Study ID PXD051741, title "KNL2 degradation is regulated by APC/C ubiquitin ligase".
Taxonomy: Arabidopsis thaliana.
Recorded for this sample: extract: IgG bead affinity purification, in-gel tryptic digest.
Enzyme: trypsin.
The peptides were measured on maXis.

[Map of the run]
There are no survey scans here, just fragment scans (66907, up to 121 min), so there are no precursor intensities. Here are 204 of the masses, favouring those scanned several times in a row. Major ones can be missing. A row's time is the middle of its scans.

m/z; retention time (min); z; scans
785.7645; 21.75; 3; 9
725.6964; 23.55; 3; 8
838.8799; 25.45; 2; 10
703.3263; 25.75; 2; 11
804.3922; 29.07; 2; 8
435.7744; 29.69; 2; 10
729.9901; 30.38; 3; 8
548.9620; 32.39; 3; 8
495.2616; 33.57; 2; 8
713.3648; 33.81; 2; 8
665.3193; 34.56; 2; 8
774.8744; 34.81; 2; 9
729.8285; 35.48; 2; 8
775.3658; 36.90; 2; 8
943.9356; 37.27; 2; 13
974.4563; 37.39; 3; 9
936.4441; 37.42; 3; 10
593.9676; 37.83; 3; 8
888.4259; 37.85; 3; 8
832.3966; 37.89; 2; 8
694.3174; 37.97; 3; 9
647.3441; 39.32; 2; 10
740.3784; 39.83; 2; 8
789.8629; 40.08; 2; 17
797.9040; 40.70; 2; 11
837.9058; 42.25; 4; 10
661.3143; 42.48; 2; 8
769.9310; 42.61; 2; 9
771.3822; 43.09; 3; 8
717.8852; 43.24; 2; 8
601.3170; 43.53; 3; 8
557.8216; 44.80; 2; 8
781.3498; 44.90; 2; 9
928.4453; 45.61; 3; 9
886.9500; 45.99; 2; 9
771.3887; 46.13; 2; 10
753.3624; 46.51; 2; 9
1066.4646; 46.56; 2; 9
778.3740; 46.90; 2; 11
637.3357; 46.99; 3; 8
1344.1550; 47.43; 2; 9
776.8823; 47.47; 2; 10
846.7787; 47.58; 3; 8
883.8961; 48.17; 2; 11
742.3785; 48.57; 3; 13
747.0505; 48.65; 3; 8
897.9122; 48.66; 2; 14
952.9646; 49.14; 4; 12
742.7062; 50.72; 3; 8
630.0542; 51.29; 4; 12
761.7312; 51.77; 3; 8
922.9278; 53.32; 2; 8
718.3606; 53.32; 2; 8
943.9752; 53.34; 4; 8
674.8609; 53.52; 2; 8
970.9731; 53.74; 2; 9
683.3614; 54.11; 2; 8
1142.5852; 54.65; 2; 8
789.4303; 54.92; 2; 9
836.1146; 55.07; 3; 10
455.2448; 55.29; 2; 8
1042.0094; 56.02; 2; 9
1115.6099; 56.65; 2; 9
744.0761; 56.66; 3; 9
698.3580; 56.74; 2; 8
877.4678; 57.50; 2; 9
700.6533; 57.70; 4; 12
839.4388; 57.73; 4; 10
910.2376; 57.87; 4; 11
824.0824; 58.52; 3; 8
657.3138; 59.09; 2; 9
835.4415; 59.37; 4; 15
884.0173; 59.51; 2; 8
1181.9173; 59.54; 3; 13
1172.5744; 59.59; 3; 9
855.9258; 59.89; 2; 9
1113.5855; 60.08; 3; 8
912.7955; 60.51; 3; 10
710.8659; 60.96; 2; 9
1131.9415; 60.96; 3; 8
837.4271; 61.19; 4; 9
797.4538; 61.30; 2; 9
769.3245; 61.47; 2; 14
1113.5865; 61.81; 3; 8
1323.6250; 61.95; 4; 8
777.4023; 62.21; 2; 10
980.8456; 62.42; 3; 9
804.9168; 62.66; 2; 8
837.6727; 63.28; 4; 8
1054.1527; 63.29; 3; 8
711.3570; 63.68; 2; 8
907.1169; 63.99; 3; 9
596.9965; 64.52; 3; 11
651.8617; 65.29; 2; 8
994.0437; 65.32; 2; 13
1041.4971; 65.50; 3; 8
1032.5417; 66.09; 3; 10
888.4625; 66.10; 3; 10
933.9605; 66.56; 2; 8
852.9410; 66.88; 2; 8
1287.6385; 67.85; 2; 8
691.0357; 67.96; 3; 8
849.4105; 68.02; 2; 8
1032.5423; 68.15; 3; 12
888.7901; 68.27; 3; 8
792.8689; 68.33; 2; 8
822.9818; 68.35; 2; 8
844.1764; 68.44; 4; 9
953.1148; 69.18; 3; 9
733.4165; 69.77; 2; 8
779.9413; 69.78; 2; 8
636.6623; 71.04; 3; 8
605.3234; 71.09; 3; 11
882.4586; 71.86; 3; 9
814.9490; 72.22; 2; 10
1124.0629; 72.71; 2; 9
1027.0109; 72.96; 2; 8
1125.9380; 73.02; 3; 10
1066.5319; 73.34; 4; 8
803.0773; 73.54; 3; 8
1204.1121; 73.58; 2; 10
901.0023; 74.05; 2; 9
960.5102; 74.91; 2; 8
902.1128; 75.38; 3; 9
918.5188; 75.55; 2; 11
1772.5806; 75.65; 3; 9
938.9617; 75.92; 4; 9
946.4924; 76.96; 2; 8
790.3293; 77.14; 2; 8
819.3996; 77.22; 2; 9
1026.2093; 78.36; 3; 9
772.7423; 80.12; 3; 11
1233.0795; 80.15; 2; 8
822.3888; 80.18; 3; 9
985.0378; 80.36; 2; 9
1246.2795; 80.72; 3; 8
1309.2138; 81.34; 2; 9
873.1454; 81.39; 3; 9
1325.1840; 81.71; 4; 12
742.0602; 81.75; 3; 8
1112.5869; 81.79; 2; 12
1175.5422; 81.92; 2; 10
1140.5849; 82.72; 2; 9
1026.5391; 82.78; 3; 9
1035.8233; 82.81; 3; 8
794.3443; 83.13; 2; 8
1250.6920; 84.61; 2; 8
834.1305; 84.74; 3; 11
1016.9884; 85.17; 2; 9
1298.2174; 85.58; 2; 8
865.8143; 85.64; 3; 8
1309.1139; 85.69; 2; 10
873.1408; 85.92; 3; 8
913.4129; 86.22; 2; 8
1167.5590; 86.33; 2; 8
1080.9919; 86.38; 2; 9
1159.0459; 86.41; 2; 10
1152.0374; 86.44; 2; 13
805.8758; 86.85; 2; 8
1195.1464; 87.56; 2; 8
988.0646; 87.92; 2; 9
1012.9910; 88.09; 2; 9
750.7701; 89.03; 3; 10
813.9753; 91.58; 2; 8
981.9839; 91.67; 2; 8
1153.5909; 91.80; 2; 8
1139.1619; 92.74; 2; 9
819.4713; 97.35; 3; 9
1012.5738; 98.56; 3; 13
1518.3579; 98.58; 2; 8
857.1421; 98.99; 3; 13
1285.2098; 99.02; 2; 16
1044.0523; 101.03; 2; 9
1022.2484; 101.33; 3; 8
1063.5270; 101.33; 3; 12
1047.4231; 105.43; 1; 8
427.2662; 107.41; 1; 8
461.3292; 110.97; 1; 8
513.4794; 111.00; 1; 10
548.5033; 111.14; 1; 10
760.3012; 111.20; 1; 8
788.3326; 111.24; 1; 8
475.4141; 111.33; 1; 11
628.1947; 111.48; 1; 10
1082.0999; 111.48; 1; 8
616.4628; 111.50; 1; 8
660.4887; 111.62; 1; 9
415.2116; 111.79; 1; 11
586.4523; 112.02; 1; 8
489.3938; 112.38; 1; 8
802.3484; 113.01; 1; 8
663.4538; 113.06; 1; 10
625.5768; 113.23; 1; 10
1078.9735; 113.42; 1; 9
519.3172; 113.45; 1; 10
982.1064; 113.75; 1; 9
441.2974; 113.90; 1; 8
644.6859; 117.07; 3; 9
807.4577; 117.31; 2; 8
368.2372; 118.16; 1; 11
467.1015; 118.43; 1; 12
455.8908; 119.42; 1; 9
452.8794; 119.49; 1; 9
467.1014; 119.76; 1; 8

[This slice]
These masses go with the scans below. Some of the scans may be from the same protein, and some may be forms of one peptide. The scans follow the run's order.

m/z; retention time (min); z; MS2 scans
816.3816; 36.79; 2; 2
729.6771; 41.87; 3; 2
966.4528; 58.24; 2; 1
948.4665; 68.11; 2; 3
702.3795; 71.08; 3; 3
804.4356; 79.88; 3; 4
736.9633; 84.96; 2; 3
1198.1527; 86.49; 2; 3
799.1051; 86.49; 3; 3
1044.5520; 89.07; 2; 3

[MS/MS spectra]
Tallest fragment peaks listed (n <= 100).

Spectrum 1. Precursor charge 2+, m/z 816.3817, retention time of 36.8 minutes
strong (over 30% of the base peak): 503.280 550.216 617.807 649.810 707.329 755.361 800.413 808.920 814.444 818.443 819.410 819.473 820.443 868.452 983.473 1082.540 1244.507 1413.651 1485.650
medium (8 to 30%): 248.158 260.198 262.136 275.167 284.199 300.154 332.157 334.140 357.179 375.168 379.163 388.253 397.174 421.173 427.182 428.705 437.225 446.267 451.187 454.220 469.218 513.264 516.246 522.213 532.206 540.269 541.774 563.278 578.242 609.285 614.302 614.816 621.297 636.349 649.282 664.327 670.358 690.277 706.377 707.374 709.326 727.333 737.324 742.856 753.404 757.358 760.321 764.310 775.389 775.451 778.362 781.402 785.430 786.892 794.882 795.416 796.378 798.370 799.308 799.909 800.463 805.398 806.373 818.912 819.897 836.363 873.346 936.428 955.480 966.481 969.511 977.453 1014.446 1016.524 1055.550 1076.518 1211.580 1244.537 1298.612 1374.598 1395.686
Assignments: 275.167 y2 +QK, 388.253 y3 +L, 503.280 y4 +D, 755.361 y6 +HD, 868.452 y7 +L, 983.473 y8 +D, 1082.540 y9 +V, 541.774 y9(2+), 1211.580 y10 +E, 1298.612 y11 +S, 649.810 y11(2+), 1413.651 y12 +D, 707.329 y12(2+), 742.856 y13(2+) +A, 334.140 b3 +FAD, 421.173 b4 +S, 550.216 b5 +E, 649.282 b6 +V, 764.310 b7 +D, 1014.446 b9 +LH, 1244.507 b11 +DD, 1485.650 b13 +LQ, 532.206 b5-18, 357.179 internal-DLQ
Rank 1: FADSEVDLHDDLQK
Assignment confidence: 99%

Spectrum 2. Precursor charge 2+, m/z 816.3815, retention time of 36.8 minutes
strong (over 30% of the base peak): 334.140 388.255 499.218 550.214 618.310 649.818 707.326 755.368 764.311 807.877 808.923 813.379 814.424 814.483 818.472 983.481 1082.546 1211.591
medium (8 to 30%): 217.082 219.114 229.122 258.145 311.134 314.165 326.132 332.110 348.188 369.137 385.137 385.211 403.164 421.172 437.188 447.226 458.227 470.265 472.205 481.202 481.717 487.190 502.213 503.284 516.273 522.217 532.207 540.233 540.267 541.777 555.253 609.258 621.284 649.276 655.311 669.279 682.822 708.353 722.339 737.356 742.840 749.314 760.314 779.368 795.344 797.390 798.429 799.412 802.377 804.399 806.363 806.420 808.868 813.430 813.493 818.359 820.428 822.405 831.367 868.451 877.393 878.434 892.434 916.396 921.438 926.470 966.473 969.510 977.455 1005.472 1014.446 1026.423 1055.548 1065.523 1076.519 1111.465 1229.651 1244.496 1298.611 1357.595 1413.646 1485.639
The same precursor as scan 1 and at about the same time. The peaks in common include that scan's y9, y9(2+), y10, y11, y11(2+), y12, y12(2+) and y13(2+).
Assignments: 388.255 y3 +LQK, 503.284 y4 +D, 618.310 y5 +D, 755.368 y6 +H, 868.451 y7 +L, 983.481 y8 +D, 1082.546 y9 +V, 541.777 y9(2+), 1211.591 y10 +E, 1298.611 y11 +S, 649.818 y11(2+), 1413.646 y12 +D, 707.326 y12(2+), 742.840 y13(2+) +A, 219.114 b2 +FA, 334.140 b3 +D, 421.172 b4 +S, 550.214 b5 +E, 649.276 b6 +V, 764.311 b7 +D, 877.393 b8 +L, 1014.446 b9 +H, 1244.496 b11 +DD, 1357.595 b12 +L, 1485.639 b13 +Q, 258.145 y2-17, 737.356 y6-18, 1065.523 y9-17, 403.164 b4-18, 532.207 b5-18, 1111.465 b10-18, 522.217 a5, 621.284 a6, 807.877 p-17(2+), 217.082 internal-SE, 332.110 internal-DSE, 472.205 internal-DDLQ, 481.202 internal-DLHD
Rank 1: FADSEVDLHDDLQK
Assignment confidence: 99%

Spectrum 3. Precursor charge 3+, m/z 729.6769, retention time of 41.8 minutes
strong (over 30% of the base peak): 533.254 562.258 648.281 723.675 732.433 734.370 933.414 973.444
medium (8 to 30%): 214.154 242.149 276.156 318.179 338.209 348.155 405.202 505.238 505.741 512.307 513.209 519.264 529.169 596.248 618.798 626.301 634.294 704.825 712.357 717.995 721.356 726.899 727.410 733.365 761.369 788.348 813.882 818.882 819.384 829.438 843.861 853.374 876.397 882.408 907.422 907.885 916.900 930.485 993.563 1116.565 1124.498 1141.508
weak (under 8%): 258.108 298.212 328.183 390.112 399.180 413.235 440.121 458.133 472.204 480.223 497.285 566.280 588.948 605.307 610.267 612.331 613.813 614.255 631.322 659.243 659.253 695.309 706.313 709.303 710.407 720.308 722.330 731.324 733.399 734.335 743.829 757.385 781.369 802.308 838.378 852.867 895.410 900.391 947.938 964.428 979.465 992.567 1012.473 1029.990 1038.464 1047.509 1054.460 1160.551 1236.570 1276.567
Assignments: 276.156 y2 +EK, 405.202 y3 +E, 533.254 y5 +GA, 648.281 y6 +D, 761.369 y7 +L, 876.397 y8 +D, 933.414 y9 +G, 1160.551 y11 +NI, 788.348 y14(2+) +YHD, 852.867 y15(2+) +E, 916.900 y16(2+) +Q, 973.444 y17(2+) +L, 1029.990 y18(2+) +I, 242.149 b2 +QI, 612.331 b5 +LQE, 1141.508 b9, 843.861 y15-18(2+), 907.885 y16-18(2+), 964.428 y17-18(2+), 338.209 b3-17, 757.385 b6-18, 505.238 b8-18(2+), 505.741 b8-17(2+), 1124.498 b9-17, 562.258 b9-18(2+), 618.798 b10-18(2+), 704.825 b12-18(2+), 818.882 b14-18(2+), 819.384 b14-17(2+), 947.938 b17-17(2+), 214.154 a2, 723.675 p-18(3+), 258.108 internal-QE, 480.223 internal-HDNI, 853.374 y15(2+) isotope
Rank 1: QILQEYHDNIGDLDGAEEK
Assignment confidence: 99%

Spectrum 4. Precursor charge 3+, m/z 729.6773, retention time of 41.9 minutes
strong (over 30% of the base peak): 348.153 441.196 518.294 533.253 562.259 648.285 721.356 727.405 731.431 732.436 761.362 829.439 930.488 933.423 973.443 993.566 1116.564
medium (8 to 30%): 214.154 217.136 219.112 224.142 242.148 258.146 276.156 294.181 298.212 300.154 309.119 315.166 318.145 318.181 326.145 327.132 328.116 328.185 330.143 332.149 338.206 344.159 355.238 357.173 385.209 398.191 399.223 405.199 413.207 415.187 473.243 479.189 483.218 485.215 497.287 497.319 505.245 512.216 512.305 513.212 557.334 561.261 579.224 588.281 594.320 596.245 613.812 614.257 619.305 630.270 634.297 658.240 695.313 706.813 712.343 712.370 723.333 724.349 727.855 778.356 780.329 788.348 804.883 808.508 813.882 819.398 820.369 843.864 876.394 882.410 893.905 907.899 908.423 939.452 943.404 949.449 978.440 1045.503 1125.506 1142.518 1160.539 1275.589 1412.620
The same precursor as scan 3 and at about the same time. Shared peaks include scan 3's y5, y6, y7, y8, y9, y11, y14(2+) and y17(2+).
Assignments: 276.156 y2 +EK, 405.199 y3 +E, 533.253 y5 +GA, 648.285 y6 +D, 761.362 y7 +L, 876.394 y8 +D, 933.423 y9 +G, 1160.539 y11 +NI, 1275.589 y12 +D, 1412.620 y13 +H, 706.813 y13(2+), 788.348 y14(2+) +Y, 973.443 y17(2+) +LQE, 242.148 b2 +QI, 355.238 b3 +L, 258.146 y2-18, 630.270 y6-18, 1142.518 y11-18, 843.864 y15-18(2+), 907.899 y16-18(2+), 224.142 b2-18, 338.206 b3-17, 594.320 b5-18, 505.245 b8-18(2+), 562.259 b9-18(2+), 619.305 b10-17(2+), 214.154 a2, 399.223 internal-IGDL
Rank 1: QILQEYHDNIGDLDGAEEK
Assignment confidence: 99%
Looks chimeric with: QSQWTVPDTELR, charge 2, m/z 730.36; its peaks: 344.159 b3, 518.294 y4, 829.439 y7, 930.488 y8, 1116.564 y9

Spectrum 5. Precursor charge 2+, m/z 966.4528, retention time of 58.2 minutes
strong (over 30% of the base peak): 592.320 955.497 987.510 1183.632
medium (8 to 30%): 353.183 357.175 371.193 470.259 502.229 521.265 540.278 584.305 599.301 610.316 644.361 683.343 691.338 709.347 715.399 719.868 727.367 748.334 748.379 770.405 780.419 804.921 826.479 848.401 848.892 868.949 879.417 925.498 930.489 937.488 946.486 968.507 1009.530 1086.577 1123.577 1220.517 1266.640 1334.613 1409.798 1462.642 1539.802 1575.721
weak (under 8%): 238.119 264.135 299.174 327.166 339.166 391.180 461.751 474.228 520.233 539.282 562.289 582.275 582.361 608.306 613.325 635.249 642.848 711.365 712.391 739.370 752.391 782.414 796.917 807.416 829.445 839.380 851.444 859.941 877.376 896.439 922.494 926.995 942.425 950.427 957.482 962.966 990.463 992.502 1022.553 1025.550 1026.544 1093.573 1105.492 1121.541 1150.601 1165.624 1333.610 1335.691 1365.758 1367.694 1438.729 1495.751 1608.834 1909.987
Assignments: 391.180 y3 +DEK, 520.233 y4 +E, 635.249 y5 +D, 748.334 y6 +L, 877.376 y7 +E, 990.463 y8 +L, 1105.492 y9 +D, 1220.517 y10 +D, 1333.610 y11 +L, 1462.642 y12 +E, 1575.721 y13 +L, 357.175 b3 +LDQ, 470.259 b4 +L, 599.301 b5 +E, 712.391 b6 +L, 942.425 b8 +DD, 339.166 b3-18, 582.275 b5-17
Rank 1: LDQLELDDLELDEDEK
Assignment confidence: 90%
Looks chimeric with: KEPSAAPVAASNPFAGIQLVPTTAPASTPVGTNAPLAESK, charge 4, m/z 965.26; its peaks: 584.305 b6, 644.361 y6, 715.399 y7, 780.419 b8, 922.494 b10, 930.489 y9, 987.510 y10, 1009.530 b11, 1086.577 y11, 1123.577 b12, 1183.632 y12, 1367.694 b14, 1438.729 b15, 1495.751 b16, 1539.802 y16, 1608.834 b17, 1909.987 y20

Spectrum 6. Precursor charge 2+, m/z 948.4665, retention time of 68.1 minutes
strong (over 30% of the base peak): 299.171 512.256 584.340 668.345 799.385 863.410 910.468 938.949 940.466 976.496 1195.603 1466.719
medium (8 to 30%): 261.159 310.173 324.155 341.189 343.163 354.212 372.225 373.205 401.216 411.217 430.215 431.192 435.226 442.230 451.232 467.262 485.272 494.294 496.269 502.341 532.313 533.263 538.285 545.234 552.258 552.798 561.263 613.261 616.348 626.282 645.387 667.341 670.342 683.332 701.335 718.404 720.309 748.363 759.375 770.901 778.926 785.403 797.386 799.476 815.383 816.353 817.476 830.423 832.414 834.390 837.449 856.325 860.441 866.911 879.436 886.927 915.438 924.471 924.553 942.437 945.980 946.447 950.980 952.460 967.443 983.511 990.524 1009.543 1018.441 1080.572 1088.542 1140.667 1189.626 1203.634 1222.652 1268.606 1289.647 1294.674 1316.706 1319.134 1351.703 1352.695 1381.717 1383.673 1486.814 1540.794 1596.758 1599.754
Assignments: 310.173 y2 +YK, 512.256 y4 +AM, 668.345 y6 +GV, 797.386 y7 +E, 910.468 y8 +L, 1009.543 y9 +V, 1080.572 y10 +A, 1195.603 y11 +D, 1294.674 y12 +V, 1351.703 y13 +G, 1466.719 y14 +N(+0.98), 799.385 y15(2+) +M, 863.410 y16(2+) +Q, 299.171 b3 +LGQ, 430.215 b4 +M, 545.234 b5 +N(+0.98), 701.335 b7 +GV, 816.353 b8 +D, 496.269 y9-18(2+), 667.341 y13-18(2+), 683.332 b7-18, 1268.606 b13-17, 343.163 internal-GVDA, 1352.695 y13 isotope
Rank 1: LGQMN(+0.98)GVDAVLEGVAMYK
Assignment confidence: 99%

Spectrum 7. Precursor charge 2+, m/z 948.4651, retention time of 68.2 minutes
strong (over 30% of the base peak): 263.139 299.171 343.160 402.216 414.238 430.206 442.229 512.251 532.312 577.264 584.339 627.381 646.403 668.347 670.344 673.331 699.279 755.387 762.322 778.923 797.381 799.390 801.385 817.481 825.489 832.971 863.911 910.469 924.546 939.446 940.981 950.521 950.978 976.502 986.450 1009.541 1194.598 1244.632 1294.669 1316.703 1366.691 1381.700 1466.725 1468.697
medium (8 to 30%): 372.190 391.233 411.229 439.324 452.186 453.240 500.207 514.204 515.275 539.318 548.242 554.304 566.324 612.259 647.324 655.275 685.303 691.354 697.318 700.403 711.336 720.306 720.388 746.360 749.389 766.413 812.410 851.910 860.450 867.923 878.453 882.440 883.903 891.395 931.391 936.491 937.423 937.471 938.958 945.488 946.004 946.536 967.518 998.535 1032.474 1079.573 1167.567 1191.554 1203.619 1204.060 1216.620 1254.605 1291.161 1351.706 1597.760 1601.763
The same precursor as scan 6 and at about the same time. The peaks in common include scan 6's y6, y7, y8, y9, y12, y13, y14 and y15(2+).
Assignments: 512.251 y4, 668.347 y6 +GV, 797.381 y7 +E, 910.469 y8 +L, 1009.541 y9 +V, 1294.669 y12 +VDA, 1351.706 y13 +G, 1466.725 y14 +N(+0.98), 1597.760 y15 +M, 799.390 y15(2+), 299.171 b3 +LGQ, 430.206 b4 +M, 986.450 b10, 1366.691 b14-18, 402.216 a4, 939.446 p-18(2+), 343.160 internal-GVDA
Rank 1: LGQMN(+0.98)GVDAVLEGVAMYK
Assignment confidence: 98%

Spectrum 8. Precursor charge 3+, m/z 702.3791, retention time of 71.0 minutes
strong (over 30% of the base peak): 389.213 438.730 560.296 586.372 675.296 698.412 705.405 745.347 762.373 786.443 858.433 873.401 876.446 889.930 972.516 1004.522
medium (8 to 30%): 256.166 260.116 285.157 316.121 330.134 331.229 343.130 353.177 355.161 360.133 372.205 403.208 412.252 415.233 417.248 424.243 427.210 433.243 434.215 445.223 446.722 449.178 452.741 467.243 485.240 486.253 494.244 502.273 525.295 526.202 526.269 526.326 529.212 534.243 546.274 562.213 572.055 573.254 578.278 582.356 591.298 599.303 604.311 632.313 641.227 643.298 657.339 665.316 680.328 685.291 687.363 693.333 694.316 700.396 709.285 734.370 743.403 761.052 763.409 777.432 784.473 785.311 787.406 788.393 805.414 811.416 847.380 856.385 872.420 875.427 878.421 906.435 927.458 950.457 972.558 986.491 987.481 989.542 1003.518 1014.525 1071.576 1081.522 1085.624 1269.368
Assignments: 389.213 y3 +NQK, 762.373 y7, 1003.518 y9 +LQ, 805.414 b7, 876.446 b8 +A, 989.542 b9 +I, 745.347 y7-17, 872.420 y8-18, 873.401 y8-17, 986.491 y9-17, 698.412 y13-18(2+), 562.213 b5-17, 675.296 b6-17, 787.406 b7-18, 788.393 b7-17, 858.433 b8-18, 972.516 b9-17
Rank 1: QYASEILAILLQNSTANQK
Assignment confidence: 90%

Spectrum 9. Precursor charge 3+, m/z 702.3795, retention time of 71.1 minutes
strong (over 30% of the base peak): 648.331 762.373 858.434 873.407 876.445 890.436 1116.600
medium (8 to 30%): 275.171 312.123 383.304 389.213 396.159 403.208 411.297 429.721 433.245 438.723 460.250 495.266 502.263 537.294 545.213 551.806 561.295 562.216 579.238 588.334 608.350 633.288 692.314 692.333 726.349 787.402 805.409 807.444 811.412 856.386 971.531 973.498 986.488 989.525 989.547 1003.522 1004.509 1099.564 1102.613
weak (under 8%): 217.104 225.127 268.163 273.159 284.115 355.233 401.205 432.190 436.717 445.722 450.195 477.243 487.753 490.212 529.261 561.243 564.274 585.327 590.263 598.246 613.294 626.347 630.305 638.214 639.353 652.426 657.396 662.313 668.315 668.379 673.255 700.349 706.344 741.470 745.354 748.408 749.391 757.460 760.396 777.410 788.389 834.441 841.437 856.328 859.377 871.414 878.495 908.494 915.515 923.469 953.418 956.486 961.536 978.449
The same precursor as scan 8 and at about the same time. Recurring here: that scan's b7, b8, b9, y3, y7 and y9.
Assignments: 275.171 y2 +QK, 389.213 y3 +N, 460.250 y4 +A, 561.295 y5 +T, 648.331 y6 +S, 762.373 y7 +N, 890.436 y8 +Q, 445.722 y8(2+), 1003.522 y9 +L, 502.263 y9(2+), 1116.600 y10 +L, 450.195 b4, 579.238 b5 +E, 692.333 b6 +I, 805.409 b7 +L, 876.445 b8 +A, 989.525 b9 +I, 1102.613 b10 +L, 745.354 y7-17, 873.407 y8-17, 436.717 y8-18(2+), 986.488 y9-17, 1099.564 y10-17, 432.190 b4-18, 562.216 b5-17, 787.402 b7-18, 788.389 b7-17, 858.434 b8-18, 971.531 b9-18, 777.410 a7, 961.536 a9, 355.233 internal-LLQ, 401.205 internal-ASEI, 411.297 internal-ILAI
Rank 1: QYASEILAILLQNSTANQK
Assignment confidence: 99%

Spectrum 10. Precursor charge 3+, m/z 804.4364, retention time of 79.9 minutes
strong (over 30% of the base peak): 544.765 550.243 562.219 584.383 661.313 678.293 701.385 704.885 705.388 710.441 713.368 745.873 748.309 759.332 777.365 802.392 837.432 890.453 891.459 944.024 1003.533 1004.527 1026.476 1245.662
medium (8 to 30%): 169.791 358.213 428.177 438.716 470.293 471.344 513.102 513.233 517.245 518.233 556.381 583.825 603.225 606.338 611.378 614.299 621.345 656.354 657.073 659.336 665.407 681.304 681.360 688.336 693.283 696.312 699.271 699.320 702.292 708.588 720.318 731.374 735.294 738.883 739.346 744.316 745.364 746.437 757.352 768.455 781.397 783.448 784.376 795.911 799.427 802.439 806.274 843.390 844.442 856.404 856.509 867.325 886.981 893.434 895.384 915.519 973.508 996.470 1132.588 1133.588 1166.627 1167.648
Assignments: 550.243 y4, 678.293 y5 +Q, 777.365 y6 +V, 890.453 y7 +L, 1003.533 y8 +L, 1132.588 y9 +E, 1245.662 y10 +L, 611.378 b6, 710.441 b7 +V, 1166.627 b11, 614.299 y5-64, 713.368 y6-64, 1133.588 y9 isotope
Rank 1: VLVDALVENNVLELLVQNM(+15.99)NR
Assignment confidence: 90%

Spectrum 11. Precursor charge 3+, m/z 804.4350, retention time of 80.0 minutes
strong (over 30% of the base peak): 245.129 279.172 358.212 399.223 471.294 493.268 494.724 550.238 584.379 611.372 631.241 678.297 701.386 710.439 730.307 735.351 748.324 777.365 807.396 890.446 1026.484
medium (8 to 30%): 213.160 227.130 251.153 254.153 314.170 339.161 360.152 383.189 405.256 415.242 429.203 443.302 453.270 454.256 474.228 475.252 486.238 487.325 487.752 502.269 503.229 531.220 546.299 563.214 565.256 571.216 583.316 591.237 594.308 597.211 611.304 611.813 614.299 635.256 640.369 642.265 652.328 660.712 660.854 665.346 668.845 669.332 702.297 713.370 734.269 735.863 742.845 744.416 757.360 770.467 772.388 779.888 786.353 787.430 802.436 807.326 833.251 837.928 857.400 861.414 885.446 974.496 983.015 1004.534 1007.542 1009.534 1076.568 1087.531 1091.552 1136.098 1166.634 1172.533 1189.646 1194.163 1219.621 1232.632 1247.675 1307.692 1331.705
Same precursor as scan 10 and at about the same time. The peaks in common include that scan's b6, b7, b11, y4, y5, y6 and y7.
Assignments: 550.238 y4, 678.297 y5 +Q, 777.365 y6 +V, 890.446 y7 +L, 502.269 y8(2+) +L, 213.160 b2 +VL, 611.372 b6, 710.439 b7 +V, 1166.634 b11, 486.238 y4-64, 614.299 y5-64, 713.370 y6-64, 1091.552 y19-17(2+)
Rank 1: VLVDALVENNVLELLVQNM(+15.99)NR
Assignment confidence: 90%

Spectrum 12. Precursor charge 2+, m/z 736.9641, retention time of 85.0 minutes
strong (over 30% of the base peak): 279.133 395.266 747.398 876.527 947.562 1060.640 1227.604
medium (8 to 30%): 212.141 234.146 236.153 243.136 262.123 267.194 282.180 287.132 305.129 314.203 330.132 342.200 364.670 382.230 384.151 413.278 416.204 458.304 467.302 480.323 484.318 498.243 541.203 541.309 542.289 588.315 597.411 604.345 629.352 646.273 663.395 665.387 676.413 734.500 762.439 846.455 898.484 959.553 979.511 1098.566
Assignments: 458.304 y4, 676.413 y6 +FA, 876.527 y8 +SL, 947.562 y9 +A, 1060.640 y10 +I, 413.278 b4, 282.180 b3-18, 395.266 b4-18
Rank 1: VISLIASLFAGILR
Assignment confidence: 90%

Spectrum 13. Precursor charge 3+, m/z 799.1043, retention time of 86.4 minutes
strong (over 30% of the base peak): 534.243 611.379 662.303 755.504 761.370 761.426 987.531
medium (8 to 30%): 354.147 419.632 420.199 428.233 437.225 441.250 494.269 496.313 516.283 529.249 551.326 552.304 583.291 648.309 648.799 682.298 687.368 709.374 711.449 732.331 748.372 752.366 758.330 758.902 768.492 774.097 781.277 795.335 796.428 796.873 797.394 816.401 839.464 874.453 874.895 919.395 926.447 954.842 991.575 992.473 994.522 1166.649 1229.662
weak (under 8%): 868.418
Against scan 11, the neutral mass is about 15.99 Da lighter. Recurring here: that scan's b6 and b11. Moved by the same mass, divided by the ion's charge: scan 11's y4 to 534.243, y5 to 662.303, y6 to 761.370, y7 to 874.453, y8(2+) to 494.269.
Assignments: 420.199 y3 +MNR, 534.243 y4 +N, 662.303 y5 +Q, 761.370 y6 +V, 874.453 y7 +L, 987.531 y8 +L, 494.269 y8(2+), 1229.662 y10 +LE, 611.379 b6, 1166.649 b11
Rank 1: VLVDALVENNVLELLVQNMNR
Assignment confidence: 90%

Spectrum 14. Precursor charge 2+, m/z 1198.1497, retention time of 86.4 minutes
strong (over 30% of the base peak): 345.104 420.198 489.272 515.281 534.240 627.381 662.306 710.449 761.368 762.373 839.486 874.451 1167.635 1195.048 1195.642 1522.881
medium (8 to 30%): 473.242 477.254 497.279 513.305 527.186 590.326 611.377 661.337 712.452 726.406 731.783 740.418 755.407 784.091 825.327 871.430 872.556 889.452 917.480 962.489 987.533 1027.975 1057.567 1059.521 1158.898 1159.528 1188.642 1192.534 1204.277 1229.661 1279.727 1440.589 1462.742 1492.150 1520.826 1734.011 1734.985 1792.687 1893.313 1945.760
Same neutral mass as scan 13, at another charge and at about the same time. Shared peaks include that scan's b6, y3, y4, y5, y6, y7, y8 and y10.
Assignments: 420.198 y3 +MNR, 534.240 y4 +N, 662.306 y5 +Q, 761.368 y6 +V, 874.451 y7 +L, 987.533 y8 +L, 1229.661 y10 +LE, 611.377 b6, 710.449 b7 +V, 839.486 b8 +E, 1279.727 b12, 1734.011 b16
Rank 1: VLVDALVENNVLELLVQNMNR
Assignment confidence: 99%

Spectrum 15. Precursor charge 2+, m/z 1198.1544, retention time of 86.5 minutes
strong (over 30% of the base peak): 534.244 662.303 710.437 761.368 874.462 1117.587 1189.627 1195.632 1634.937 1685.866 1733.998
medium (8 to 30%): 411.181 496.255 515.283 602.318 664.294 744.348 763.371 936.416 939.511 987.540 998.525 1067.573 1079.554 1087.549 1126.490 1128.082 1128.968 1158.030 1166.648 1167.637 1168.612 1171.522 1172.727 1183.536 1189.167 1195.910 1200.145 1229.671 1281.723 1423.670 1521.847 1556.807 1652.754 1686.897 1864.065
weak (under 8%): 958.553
The same neutral mass as scan 13, at another charge and at about the same time. Shared peaks include that scan's b11, y4, y5, y6, y7, y8 and y10.
Assignments: 534.244 y4, 662.303 y5 +Q, 761.368 y6 +V, 874.462 y7 +L, 987.540 y8 +L, 1229.671 y10 +LE, 1556.807 y13 +NNV, 1685.866 y14 +E, 710.437 b7, 1067.573 b10 +ENN, 1166.648 b11 +V, 1521.847 b14 +LEL, 1634.937 b15 +L, 1733.998 b16 +V, 744.348 y6-17, 1189.627 p-17(2+)
Rank 1: VLVDALVENNVLELLVQNMNR
Assignment confidence: 90%

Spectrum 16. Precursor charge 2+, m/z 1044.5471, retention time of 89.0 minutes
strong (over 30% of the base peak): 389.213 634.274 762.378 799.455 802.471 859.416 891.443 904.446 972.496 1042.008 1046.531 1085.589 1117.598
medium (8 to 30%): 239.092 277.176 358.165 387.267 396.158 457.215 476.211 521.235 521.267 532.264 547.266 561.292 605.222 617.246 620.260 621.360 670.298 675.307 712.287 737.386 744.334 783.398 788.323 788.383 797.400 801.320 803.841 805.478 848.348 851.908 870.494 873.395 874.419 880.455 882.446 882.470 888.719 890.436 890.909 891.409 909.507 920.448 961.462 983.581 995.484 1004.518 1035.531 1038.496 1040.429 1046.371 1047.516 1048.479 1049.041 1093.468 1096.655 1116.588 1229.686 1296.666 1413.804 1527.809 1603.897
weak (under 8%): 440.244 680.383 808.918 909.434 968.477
Compared with scan 8, the neutral mass is about 17.04 Da lighter. Recurring here: scan 8's y3 and y7. Moved by the same mass: scan 8's b7 to 788.383, b8 to 859.416, b9 to 972.496.
Assignments: 389.213 y3 +NQK, 561.292 y5 +TA, 762.378 y7 +NS, 890.436 y8 +Q, 1116.588 y10 +LL, 1229.686 y11 +I, 1413.804 y13 +LA, 675.307 b6, 788.383 b7 +L, 859.416 b8 +A, 972.496 b9 +I, 1085.589 b10 +L, 1527.809 b14, 873.395 y8-17, 1035.531 p-18(2+)
Rank 1: (-17.03)-QYASEILAILLQNSTANQK
Assignment confidence: 99%

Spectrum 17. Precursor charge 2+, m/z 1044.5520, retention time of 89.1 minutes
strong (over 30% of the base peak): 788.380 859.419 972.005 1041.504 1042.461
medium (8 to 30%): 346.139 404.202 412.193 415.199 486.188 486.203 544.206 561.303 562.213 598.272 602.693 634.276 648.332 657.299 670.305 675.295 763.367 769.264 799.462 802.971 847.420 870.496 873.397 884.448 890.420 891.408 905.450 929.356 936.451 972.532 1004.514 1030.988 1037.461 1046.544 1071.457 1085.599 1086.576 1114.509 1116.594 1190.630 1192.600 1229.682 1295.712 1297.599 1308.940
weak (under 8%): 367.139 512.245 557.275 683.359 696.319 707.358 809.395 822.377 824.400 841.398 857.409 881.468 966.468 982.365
The same precursor as scan 16 and at about the same time. Shared peaks include that scan's b6, b7, b8, b10, y5, y8, y10 and y11.
Assignments: 561.303 y5, 648.332 y6 +S, 890.420 y8 +QN, 1116.594 y10 +LL, 1229.682 y11 +I, 346.139 b3 +(-17.03)-QYA, 562.213 b5 +SE, 675.295 b6 +I, 788.380 b7 +L, 859.419 b8 +A, 1085.599 b10 +IL, 873.397 y8-17, 544.206 b5-18, 841.398 b8-18
Rank 1: (-17.03)-QYASEILAILLQNSTANQK
Assignment confidence: 99%

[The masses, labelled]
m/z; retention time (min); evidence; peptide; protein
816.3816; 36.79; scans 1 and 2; FADSEVDLHDDLQK; Beta-catenin-like protein 1 N-terminal domain-containing protein (A0A5S9X9K7)
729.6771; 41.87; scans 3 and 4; QILQEYHDNIGDLDGAEEK; Beta-catenin-like protein 1 N-terminal domain-containing protein (A0A5S9X9K7)
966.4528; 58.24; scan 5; LDQLELDDLELDEDEK; Beta-catenin-like protein 1 N-terminal domain-containing protein (A0A5S9X9K7)
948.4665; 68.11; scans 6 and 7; LGQMN(+0.98)GVDAVLEGVAMYK; Beta-catenin-like protein 1 N-terminal domain-containing protein (A0A5S9X9K7)
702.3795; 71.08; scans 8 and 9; QYASEILAILLQNSTANQK; Beta-catenin-like protein 1 N-terminal domain-containing protein (A0A5S9X9K7)
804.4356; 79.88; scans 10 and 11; VLVDALVENNVLELLVQNM(+15.99)NR; Beta-catenin-like protein 1 N-terminal domain-containing protein (A0A5S9X9K7)
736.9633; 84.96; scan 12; VISLIASLFAGILR; Beta-catenin-like protein 1 N-terminal domain-containing protein (A0A5S9X9K7)
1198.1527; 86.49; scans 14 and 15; VLVDALVENNVLELLVQNMNR; Beta-catenin-like protein 1 N-terminal domain-containing protein (A0A5S9X9K7)
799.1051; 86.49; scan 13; VLVDALVENNVLELLVQNMNR; Beta-catenin-like protein 1 N-terminal domain-containing protein (A0A5S9X9K7)
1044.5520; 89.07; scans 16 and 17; (-17.03)-QYASEILAILLQNSTANQK; Beta-catenin-like protein 1 N-terminal domain-containing protein (A0A5S9X9K7)

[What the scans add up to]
- Scans 1, 2, 3, 4, 5, 6, 7, 8, 9, 10, 11, 12, 13, 14, 15, 16 and 17: 7 peptides of Beta-catenin-like protein 1 N-terminal domain-containing protein (AN1_LOCUS11542, A0A5S9X9K7). These scans cover residues 82-95, 155-175, 232-250, 252-269, 390-403, 443-458 and 508-526 of its 540 residues.